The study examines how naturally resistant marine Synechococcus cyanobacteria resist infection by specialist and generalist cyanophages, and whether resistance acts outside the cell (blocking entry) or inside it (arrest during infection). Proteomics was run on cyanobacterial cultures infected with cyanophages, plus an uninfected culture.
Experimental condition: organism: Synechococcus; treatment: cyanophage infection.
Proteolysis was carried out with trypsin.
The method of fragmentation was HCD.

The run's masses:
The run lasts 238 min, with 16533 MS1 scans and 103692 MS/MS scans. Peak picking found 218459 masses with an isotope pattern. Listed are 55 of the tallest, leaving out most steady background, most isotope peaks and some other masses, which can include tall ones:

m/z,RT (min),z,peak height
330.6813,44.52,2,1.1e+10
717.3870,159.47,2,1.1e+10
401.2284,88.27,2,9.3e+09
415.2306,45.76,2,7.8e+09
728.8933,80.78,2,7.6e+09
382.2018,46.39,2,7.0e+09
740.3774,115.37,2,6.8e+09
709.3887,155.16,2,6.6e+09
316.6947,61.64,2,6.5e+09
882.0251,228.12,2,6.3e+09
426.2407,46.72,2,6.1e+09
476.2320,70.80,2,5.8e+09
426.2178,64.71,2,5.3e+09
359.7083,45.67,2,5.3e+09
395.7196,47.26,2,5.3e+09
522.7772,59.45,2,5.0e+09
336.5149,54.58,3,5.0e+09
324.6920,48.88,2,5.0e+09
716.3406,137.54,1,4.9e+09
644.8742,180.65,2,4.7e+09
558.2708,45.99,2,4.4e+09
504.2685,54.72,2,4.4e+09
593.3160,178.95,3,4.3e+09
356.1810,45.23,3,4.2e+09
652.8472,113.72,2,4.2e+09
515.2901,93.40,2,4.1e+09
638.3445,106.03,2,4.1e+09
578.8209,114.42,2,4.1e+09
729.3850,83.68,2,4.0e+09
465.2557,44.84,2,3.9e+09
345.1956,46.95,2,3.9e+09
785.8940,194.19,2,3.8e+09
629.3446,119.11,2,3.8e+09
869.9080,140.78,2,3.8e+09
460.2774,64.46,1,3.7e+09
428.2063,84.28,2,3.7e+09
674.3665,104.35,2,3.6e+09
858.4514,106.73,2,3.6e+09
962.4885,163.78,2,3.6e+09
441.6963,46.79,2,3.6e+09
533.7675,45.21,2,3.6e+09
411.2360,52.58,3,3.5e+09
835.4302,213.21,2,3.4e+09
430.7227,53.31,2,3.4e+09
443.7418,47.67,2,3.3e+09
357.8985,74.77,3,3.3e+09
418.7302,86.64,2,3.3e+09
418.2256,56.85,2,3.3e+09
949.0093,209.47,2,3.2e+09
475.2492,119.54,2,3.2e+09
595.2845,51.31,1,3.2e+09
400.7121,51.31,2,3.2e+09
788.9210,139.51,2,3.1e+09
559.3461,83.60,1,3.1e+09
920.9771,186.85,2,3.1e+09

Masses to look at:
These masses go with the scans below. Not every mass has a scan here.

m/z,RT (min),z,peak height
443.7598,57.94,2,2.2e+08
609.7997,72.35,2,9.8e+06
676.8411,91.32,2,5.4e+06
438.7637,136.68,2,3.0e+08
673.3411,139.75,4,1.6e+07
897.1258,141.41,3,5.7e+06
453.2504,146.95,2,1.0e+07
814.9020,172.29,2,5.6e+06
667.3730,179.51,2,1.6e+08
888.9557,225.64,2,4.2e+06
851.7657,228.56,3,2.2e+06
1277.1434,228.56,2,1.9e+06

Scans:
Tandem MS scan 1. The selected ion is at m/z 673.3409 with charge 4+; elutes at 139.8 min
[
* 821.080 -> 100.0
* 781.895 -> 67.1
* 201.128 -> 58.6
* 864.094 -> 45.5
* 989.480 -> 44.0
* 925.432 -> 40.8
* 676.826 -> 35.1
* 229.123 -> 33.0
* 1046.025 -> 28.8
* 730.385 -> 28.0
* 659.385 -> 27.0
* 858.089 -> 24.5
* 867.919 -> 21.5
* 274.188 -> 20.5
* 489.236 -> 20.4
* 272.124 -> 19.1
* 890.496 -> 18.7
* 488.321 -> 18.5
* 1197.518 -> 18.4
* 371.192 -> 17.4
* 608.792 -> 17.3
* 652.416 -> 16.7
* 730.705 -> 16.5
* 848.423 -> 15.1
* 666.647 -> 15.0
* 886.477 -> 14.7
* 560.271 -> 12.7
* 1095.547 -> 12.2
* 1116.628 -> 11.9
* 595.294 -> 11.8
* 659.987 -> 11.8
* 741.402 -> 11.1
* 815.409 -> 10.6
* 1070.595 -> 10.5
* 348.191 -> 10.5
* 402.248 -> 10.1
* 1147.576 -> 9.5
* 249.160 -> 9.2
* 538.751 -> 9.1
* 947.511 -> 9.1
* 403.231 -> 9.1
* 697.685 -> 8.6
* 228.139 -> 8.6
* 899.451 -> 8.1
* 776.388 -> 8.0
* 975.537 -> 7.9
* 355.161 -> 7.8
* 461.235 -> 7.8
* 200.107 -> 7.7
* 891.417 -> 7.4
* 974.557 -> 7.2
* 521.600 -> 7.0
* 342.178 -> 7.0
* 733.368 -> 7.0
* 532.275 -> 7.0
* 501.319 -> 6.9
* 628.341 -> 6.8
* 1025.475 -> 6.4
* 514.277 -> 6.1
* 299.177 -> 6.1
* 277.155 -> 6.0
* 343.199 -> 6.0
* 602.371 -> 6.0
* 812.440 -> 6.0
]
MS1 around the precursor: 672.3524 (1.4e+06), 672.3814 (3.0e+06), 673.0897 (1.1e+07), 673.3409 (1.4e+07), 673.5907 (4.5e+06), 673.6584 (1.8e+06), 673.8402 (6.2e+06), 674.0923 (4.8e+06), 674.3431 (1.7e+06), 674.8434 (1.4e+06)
First choice: VEN(+0.98)GVVIKDGDPIYLSADREDEVR via the M+1 peak
Estimated probability: 0.90
Alternatives: -
Identified fragments: 821.080: y22 3+, 781.895: y13 2+, 864.094: y23 3+, 925.432: y16 2+, 676.826: y11 2+, 1046.025: y18 2+, 867.919: y15 2+, 274.188: y2, 489.236: internal DPIY, 272.124: internal N(+0.98)GV, 371.192: internal N(+0.98)GVV, 730.705: y19 3+, 1095.547: y19 2+, 595.294: y10 2+, 659.987: y17 3+, 249.160: internal IY-CO, 538.751: y9 2+, 403.231: y3, 697.685: y18 3+, 521.600: y13 3+, 733.368: y12 2+, 277.155: internal IY

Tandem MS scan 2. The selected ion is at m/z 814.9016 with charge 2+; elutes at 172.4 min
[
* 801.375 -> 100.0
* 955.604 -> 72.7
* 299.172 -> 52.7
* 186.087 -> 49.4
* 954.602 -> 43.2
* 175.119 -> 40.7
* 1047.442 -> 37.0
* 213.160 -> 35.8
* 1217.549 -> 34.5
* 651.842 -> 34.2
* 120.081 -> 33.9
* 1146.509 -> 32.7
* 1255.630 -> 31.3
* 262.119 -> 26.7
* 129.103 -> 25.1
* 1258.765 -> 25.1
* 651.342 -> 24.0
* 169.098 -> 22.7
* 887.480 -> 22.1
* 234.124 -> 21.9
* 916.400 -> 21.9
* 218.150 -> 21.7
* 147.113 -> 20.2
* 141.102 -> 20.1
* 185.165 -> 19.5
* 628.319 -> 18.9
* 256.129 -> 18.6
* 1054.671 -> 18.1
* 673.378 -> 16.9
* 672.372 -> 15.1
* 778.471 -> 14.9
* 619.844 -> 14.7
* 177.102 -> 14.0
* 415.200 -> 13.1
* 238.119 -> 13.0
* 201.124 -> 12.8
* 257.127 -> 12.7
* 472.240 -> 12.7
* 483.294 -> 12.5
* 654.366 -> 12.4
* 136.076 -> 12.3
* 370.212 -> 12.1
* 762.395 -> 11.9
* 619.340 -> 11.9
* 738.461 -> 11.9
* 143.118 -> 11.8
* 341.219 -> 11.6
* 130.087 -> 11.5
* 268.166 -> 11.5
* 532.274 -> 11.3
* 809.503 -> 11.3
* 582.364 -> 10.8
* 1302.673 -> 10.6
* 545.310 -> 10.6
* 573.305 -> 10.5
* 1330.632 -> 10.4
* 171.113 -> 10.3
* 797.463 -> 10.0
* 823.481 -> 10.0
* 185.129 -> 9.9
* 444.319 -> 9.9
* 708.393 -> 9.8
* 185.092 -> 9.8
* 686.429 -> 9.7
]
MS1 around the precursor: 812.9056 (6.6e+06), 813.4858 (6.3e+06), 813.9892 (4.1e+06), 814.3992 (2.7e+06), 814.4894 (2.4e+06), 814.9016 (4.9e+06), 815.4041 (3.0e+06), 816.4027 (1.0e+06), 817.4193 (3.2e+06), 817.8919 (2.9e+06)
First choice: GQLLAVMDPGDIEDR
Estimated probability: 0.99
Alternatives: -
Identified fragments: 801.375: y7, 299.172: b3, 186.087: b2, 175.119: y1, 1047.442: y9, 1217.549: y11, 1146.509: y10, 916.400: y8, 483.294: b5, 532.274: y4, 582.364: b6, 1330.632: y12
Likely co-fragmented peptide: APSLGFVPLKGDILAK, 2+, precursor 813.49. Ions: 147.113: y1, 169.098: b2, 218.150: y2, 256.129: b3, 444.319: y4, 573.305: b6, 672.372: b7, 954.602: y9

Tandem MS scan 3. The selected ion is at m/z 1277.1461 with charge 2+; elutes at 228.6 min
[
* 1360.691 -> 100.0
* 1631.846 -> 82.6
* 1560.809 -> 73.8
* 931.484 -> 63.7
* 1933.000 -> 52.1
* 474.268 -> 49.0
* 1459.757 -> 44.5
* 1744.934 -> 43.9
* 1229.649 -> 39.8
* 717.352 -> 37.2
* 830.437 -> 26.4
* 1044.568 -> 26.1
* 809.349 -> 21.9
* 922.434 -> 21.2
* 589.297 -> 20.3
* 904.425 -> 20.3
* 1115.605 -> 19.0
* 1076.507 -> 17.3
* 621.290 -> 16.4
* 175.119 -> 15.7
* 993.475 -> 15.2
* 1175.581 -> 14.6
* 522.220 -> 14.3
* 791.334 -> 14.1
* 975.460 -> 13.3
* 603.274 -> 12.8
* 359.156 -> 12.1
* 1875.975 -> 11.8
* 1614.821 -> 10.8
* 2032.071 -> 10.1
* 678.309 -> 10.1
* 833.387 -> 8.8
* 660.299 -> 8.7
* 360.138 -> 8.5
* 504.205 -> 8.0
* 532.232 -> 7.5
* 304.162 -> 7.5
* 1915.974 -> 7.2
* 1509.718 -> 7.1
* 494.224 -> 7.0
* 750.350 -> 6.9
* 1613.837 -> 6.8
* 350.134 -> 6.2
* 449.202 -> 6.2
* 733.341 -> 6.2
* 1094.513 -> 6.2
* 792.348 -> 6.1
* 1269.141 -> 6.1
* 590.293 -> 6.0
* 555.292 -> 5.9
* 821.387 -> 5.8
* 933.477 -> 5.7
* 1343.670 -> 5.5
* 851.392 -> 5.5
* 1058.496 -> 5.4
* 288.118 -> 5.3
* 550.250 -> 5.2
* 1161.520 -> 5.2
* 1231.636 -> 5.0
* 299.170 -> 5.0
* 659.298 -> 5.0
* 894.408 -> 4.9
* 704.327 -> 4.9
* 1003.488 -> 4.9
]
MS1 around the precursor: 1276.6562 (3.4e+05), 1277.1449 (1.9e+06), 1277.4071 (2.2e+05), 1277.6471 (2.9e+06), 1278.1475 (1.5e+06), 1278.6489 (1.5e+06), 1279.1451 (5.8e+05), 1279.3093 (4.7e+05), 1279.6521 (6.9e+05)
First choice: ATADYVGMLATVMNAITLQDGLER
Estimated probability: 0.99
Alternatives: -
Identified fragments: 1360.691: y12, 1631.846: y15, 1560.809: y14, 931.484: y8, 1933.000: y18, 474.268: y4, 1459.757: y13, 1744.934: y16, 1229.649: y11, 717.352: y6, 830.437: y7, 1044.568: y9, 809.349: b8, 922.434: b9, 589.297: y5, 904.425: b9-H2O, 1115.605: y10, 1076.507: b11-H2O, 621.290: b6, 175.119: y1, 993.475: b10, 1175.581: b12-H2O, 522.220: b5, 791.334: b8-H2O, 975.460: b10-H2O, 603.274: b6-H2O, 359.156: b4, 1875.975: y17, 1614.821: y15-NH3, 2032.071: y19, 678.309: b7, 660.299: b7-H2O, 504.205: b5-H2O, 304.162: y2, 1915.974: y18-NH3, 1509.718: b15, 494.224: a5, 1613.837: y15-H2O, 350.134: internal ADY, 449.202: internal ADYV, 1094.513: b11, 1343.670: y12-NH3, 288.118: internal TAD, 299.170: internal NAI

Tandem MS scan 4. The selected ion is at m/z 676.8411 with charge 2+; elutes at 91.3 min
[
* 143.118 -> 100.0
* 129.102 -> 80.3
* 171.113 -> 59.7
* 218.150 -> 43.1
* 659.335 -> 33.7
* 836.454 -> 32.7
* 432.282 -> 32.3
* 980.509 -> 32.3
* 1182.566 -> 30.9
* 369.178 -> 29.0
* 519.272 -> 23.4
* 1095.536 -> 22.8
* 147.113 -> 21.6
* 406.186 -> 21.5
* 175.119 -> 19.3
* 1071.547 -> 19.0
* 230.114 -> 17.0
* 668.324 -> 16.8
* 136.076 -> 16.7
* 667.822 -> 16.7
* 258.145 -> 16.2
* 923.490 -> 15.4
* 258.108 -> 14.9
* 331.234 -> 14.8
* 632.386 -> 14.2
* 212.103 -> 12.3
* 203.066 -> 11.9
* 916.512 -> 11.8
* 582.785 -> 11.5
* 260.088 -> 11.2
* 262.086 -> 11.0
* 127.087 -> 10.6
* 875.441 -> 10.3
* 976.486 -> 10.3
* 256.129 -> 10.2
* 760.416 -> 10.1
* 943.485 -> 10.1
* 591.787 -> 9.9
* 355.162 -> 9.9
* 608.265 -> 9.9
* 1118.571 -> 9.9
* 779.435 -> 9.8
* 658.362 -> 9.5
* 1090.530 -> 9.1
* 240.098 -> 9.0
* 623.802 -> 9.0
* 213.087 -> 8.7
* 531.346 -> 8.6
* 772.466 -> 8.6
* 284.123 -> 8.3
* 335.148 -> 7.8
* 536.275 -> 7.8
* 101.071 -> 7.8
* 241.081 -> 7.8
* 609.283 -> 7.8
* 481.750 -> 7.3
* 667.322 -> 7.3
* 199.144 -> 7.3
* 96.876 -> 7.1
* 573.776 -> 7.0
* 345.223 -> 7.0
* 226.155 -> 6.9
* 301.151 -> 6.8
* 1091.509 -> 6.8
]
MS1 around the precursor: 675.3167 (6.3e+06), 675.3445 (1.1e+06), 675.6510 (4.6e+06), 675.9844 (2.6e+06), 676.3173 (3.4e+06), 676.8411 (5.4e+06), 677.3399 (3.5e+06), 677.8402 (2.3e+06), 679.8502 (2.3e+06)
First choice: GLSDGSGM(+15.99)TVTIAK
Estimated probability: 0.99
Alternatives: -
Identified fragments: 143.118: a2, 129.102: y1-H2O, 171.113: b2, 218.150: y2, 836.454: y8, 432.282: y4, 980.509: y10, 1182.566: y12, 1095.536: y11, 147.113: y1, 668.324: parent-NH3 2+, 258.145: b3, 923.490: y9, 331.234: y3, 203.066: internal SD, 916.512: y10-CH4SO, 582.785: y12-H2O 2+, 260.088: internal SDG, 591.787: y12 2+, 355.162: b4-H2O, 1118.571: y12-CH4SO, 779.435: y7, 531.346: y5, 481.750: y10-H2O 2+

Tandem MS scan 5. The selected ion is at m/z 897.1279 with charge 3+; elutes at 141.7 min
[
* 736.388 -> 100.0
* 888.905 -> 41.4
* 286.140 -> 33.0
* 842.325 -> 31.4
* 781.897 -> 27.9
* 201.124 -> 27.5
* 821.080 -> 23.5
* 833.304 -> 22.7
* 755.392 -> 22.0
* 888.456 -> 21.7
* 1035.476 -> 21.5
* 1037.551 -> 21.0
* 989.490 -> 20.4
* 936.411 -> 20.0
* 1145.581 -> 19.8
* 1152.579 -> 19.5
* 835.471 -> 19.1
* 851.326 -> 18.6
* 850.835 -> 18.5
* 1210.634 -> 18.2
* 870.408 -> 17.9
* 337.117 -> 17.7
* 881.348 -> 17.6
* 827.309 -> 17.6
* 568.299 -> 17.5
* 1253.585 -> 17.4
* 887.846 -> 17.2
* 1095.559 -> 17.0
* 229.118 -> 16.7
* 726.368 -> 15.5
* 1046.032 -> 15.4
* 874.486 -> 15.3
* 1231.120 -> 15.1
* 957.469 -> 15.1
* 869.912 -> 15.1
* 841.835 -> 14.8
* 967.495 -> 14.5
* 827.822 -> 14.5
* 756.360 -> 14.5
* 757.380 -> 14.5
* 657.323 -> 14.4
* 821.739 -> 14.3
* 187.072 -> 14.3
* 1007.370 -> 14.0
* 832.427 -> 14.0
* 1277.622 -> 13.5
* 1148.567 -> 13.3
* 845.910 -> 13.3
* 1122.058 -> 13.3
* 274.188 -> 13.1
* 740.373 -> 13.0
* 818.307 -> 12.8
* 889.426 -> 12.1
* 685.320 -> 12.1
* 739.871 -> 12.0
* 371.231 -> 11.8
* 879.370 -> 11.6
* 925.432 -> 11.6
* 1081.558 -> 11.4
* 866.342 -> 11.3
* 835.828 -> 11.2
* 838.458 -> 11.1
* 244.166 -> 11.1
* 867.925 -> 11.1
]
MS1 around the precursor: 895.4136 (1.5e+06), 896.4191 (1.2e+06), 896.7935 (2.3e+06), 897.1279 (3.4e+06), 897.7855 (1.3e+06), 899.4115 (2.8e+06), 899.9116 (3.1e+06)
First choice: VEN(+0.98)GVVIKDGDPIYLSADREDEVR
Estimated probability: 0.50
Alternatives: VENGVVIKDGDPIYLSADREDEVR via the M+1 peak - 0.40
A deamidated peptide is hard to tell from a heavier isotope of the unmodified one.
Identified fragments for the first candidate: 781.897: y13 2+, 201.124: a2, 821.080: y22 3+, 989.490: y17 2+, 1095.559: y19 2+, 229.118: b2, 1046.032: y18 2+, 1231.120: y22 2+, 274.188: y2, 925.432: y16 2+, 867.925: y15 2+

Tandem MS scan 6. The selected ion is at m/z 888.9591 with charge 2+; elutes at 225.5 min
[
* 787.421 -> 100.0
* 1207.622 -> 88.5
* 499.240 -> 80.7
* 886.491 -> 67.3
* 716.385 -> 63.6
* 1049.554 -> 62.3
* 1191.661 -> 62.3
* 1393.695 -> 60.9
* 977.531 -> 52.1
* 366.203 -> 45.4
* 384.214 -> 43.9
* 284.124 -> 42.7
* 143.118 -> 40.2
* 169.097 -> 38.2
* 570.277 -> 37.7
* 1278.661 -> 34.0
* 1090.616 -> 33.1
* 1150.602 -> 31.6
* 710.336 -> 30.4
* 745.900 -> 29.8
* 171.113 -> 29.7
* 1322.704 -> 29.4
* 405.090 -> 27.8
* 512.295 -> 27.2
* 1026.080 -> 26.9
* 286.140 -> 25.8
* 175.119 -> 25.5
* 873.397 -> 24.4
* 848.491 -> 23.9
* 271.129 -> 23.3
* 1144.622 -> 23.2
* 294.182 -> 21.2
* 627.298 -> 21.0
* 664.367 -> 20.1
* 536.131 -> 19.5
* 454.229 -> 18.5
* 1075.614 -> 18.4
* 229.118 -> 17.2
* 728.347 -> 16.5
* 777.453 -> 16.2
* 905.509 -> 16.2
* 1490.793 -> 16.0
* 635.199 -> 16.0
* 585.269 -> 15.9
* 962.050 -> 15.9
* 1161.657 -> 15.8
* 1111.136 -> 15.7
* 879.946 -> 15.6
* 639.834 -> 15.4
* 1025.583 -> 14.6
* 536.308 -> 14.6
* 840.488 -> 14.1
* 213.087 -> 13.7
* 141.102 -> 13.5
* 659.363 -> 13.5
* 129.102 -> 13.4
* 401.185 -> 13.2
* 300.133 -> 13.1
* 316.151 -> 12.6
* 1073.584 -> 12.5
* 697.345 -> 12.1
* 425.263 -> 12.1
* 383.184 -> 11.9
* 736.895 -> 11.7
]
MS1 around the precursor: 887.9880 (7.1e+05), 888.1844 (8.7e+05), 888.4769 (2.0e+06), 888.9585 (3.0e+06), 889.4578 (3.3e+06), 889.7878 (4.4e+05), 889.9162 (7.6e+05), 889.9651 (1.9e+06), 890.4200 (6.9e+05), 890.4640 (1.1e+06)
First choice: AVDPAMTIEAIQLEFK via the M+1 peak
Estimated probability: 0.90
Alternatives: -
Identified fragments: 1191.661: y10, 977.531: y8, 284.124: internal DPA, 143.118: a2, 1090.616: y9, 745.900: y13 2+, 171.113: b2, 1322.704: y11, 286.140: b3, 848.491: y7, 294.182: y2, 664.367: y5, 454.229: b5, 777.453: y6, 1490.793: y13, 585.269: b6, 879.946: parent-NH3 2+, 536.308: y4, 129.102: y1-H2O, 401.185: internal PAMT, 1073.584: y9-NH3, 736.895: y13-H2O 2+

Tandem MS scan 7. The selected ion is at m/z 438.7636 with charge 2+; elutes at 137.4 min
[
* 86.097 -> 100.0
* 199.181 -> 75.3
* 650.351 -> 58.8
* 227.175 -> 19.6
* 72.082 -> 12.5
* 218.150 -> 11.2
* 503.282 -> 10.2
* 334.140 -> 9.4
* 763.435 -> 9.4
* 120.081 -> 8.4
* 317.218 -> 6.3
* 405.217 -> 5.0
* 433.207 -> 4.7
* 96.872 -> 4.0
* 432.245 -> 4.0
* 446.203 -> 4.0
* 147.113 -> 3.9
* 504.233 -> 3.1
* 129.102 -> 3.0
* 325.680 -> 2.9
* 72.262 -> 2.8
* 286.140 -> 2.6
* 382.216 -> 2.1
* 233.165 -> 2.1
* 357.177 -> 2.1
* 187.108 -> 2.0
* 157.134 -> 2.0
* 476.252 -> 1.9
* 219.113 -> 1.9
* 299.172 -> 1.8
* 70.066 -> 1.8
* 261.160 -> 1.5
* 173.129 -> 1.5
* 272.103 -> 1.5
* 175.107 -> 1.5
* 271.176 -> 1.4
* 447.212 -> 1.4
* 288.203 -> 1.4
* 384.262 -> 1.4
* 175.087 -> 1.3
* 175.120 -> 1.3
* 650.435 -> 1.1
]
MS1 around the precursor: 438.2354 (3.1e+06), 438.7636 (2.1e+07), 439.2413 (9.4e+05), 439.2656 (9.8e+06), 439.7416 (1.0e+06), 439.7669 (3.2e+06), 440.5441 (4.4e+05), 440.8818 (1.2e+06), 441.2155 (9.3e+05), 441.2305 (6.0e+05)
First choice: ILDFGIAK
Estimated probability: 0.35
Alternatives: -
Identified fragments: 86.097: imm(L/I), 199.181: a2, 650.351: y6, 227.175: b2, 218.150: y2, 763.435: y7, 120.081: imm(F), 433.207: internal LDFG, 147.113: y1, 129.102: y1-H2O, 325.680: y6 2+

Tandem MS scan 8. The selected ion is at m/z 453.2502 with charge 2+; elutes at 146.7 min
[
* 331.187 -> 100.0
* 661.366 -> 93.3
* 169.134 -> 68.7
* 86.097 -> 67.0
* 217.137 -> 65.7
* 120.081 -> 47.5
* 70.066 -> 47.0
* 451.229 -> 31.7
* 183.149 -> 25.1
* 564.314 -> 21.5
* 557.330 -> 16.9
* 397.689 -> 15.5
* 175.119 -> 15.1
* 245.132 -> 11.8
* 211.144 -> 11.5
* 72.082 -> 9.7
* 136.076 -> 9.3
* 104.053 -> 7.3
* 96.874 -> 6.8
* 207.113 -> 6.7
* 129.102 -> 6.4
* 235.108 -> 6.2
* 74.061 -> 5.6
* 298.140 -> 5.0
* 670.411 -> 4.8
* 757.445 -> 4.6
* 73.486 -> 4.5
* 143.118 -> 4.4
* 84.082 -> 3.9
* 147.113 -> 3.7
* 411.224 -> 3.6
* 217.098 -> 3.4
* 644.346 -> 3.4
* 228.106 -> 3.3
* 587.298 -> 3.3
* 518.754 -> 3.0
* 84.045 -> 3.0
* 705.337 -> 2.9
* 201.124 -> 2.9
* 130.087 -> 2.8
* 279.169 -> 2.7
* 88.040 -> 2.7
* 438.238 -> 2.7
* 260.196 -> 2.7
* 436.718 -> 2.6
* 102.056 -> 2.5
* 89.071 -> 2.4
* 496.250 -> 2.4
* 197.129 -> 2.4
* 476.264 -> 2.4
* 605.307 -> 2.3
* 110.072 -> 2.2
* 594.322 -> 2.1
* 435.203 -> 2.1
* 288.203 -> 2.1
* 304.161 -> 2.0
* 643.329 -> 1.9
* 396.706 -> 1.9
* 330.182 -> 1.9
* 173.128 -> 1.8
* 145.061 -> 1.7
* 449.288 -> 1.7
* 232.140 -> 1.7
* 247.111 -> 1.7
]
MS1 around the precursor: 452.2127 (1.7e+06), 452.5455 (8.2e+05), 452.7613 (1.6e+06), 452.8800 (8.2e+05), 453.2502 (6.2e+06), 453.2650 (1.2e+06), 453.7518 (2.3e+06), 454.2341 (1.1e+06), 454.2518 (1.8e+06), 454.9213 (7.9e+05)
First choice: LMPLFER
Estimated probability: 0.99
Alternatives: -
Identified fragments: 331.187: y5 2+, 661.366: y5, 86.097: imm(L/I), 217.137: a2, 120.081: imm(F), 70.066: imm(P), 451.229: y3, 183.149: internal PL-CO, 564.314: y4, 175.119: y1, 245.132: b2, 211.144: internal PL, 104.053: imm(M), 644.346: y5-NH3, 84.045: imm(E-H2O), 102.056: imm(E), 304.161: y2, 396.706: y6 2+

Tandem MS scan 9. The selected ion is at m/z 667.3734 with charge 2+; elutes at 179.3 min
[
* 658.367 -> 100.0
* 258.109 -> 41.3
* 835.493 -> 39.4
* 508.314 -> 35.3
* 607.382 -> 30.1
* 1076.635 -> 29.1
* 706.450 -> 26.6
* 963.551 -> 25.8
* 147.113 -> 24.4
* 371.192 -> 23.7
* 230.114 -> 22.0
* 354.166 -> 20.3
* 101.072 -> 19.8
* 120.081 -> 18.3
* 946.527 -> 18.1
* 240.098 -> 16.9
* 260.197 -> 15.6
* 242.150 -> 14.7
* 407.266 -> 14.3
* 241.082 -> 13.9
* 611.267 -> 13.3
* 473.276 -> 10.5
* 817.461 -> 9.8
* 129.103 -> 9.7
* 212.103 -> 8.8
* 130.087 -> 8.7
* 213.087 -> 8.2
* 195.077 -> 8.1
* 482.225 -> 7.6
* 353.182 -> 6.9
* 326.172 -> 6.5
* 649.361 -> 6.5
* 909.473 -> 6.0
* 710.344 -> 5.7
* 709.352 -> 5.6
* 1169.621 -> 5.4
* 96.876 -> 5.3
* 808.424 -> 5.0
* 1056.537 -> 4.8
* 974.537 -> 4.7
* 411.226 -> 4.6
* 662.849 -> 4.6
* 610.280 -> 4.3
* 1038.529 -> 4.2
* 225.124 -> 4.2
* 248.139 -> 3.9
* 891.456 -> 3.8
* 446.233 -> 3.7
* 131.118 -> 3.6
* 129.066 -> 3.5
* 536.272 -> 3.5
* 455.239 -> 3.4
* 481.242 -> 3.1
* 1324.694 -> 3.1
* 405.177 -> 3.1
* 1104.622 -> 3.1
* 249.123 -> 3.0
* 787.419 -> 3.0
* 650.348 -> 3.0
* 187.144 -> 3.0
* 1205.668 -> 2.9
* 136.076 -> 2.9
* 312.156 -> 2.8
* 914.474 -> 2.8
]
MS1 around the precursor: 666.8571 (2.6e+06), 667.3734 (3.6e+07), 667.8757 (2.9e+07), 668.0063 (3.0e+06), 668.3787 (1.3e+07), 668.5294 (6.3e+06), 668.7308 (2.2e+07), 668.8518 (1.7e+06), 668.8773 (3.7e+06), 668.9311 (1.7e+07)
First choice: QELQEVVTFLK
Estimated probability: 0.99
Alternatives: -
Identified fragments: 658.367: parent-H2O 2+, 258.109: b2, 835.493: y7, 508.314: y4, 607.382: y5, 1076.635: y9, 706.450: y6, 963.551: y8, 147.113: y1, 371.192: b3, 230.114: a2, 354.166: b3-NH3, 101.072: a1, 120.081: imm(F), 946.527: y8-NH3, 240.098: b2-H2O, 260.197: y2, 242.150: internal LQ, 407.266: y3, 241.082: b2-NH3, 611.267: b5-NH3, 473.276: y8-H2O 2+, 129.103: y1-H2O, 130.087: y1-NH3, 482.225: b4-NH3, 353.182: b3-H2O, 909.473: b8-H2O, 709.352: b6-H2O, 1169.621: b10-H2O, 808.424: b7-H2O, 1056.537: b9-H2O, 610.280: b5-H2O, 481.242: b4-H2O, 249.123: internal TF, 1205.668: y10

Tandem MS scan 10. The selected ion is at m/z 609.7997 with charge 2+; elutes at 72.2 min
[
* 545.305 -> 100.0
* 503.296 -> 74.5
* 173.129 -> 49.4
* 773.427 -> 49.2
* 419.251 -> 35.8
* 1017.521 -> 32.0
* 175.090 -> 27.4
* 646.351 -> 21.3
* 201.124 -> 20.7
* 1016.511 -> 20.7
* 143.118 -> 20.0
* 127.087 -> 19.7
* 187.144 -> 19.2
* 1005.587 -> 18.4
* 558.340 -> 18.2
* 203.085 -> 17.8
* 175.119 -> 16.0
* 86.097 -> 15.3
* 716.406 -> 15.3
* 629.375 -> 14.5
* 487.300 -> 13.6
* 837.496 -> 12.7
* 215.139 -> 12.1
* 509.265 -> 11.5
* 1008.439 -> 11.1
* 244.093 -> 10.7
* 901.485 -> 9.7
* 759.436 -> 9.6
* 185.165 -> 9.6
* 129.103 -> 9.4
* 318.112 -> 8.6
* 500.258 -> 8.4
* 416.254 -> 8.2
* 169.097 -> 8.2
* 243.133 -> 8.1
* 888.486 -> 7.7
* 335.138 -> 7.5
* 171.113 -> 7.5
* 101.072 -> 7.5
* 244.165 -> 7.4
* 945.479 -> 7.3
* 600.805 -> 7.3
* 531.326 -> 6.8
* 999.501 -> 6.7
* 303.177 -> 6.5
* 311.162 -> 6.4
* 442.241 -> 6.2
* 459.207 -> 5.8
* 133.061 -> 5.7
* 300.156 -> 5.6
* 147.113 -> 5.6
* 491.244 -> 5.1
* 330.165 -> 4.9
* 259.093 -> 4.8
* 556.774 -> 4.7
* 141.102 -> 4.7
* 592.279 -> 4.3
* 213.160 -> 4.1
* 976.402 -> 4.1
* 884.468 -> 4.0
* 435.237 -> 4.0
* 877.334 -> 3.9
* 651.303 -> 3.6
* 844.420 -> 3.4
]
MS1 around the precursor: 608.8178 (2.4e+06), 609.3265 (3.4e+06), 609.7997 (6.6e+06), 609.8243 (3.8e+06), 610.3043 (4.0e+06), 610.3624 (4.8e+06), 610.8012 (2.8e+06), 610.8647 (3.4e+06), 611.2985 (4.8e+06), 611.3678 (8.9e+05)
First choice: AMDQGSAAALQR
Estimated probability: 0.99
Alternatives: -
Identified fragments: 773.427: y8, 175.090: a2, 1016.511: y10, 558.340: y5, 203.085: b2, 175.119: y1, 86.097: imm(L/I), 716.406: y7, 629.375: y6, 487.300: y4, 901.485: y9, 318.112: b3, 101.072: imm(Q), 303.177: y2, 442.241: y9-H2O 2+

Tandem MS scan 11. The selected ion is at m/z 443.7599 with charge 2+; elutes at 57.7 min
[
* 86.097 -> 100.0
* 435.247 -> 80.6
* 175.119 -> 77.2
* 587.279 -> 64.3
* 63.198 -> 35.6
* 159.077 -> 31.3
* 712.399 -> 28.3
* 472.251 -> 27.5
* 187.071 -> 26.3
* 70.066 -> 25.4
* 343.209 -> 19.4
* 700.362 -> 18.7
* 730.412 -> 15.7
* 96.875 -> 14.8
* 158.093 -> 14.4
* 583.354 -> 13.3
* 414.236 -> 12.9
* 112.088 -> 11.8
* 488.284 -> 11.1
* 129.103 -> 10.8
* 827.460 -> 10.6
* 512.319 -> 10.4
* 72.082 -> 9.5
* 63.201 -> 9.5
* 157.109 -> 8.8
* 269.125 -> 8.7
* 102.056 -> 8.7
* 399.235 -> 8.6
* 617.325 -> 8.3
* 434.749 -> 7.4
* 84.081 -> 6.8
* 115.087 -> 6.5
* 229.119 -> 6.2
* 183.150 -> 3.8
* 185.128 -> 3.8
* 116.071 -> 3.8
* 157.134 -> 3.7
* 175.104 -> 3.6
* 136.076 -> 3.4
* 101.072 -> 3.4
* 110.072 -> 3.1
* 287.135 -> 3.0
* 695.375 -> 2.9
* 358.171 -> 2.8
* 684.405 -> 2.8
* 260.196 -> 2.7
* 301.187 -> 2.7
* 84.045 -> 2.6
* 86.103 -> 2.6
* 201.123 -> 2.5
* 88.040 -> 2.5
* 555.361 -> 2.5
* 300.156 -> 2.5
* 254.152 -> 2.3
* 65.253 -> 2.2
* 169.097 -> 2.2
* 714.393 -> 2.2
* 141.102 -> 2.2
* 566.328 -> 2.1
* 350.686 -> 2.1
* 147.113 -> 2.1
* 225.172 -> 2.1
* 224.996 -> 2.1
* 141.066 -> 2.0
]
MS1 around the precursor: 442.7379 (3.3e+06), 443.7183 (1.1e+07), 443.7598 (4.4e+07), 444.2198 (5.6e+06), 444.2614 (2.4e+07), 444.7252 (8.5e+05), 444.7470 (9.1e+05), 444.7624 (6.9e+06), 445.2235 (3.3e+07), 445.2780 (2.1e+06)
First choice: RIEIAER
Estimated probability: 0.99
Alternatives: -
Identified fragments: 86.097: imm(L/I), 435.247: parent-NH3 2+, 175.119: y1, 712.399: b6, 730.412: y6, 158.093: y1-NH3, 583.354: b5, 112.088: imm(R-NH3), 488.284: y4, 512.319: b4, 157.109: y1-H2O, 102.056: imm(E), 399.235: b3, 617.325: y5, 434.749: parent-H2O 2+, 185.128: internal IA, 157.134: internal IA-CO, 287.135: y2-NH3, 695.375: b6-NH3, 358.171: y3-NH3, 684.405: a6, 84.045: imm(E-H2O), 555.361: a5, 566.328: b5-NH3

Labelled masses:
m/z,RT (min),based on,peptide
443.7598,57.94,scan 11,RIEIAER
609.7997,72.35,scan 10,AMDQGSAAALQR
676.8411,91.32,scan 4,GLSDGSGM(+15.99)TVTIAK
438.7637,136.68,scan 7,ILDFGIAK (only a guess)
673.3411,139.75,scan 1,VEN(+0.98)GVVIKDGDPIYLSADREDEVR via the M+1 peak
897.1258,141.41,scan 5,VEN(+0.98)GVVIKDGDPIYLSADREDEVR (uncertain)
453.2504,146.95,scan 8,LMPLFER
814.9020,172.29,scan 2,GQLLAVMDPGDIEDR
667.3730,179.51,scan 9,QELQEVVTFLK
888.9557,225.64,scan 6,AVDPAMTIEAIQLEFK via the M+1 peak
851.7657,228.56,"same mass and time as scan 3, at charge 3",ATADYVGMLATVMNAITLQDGLER
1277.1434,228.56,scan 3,ATADYVGMLATVMNAITLQDGLER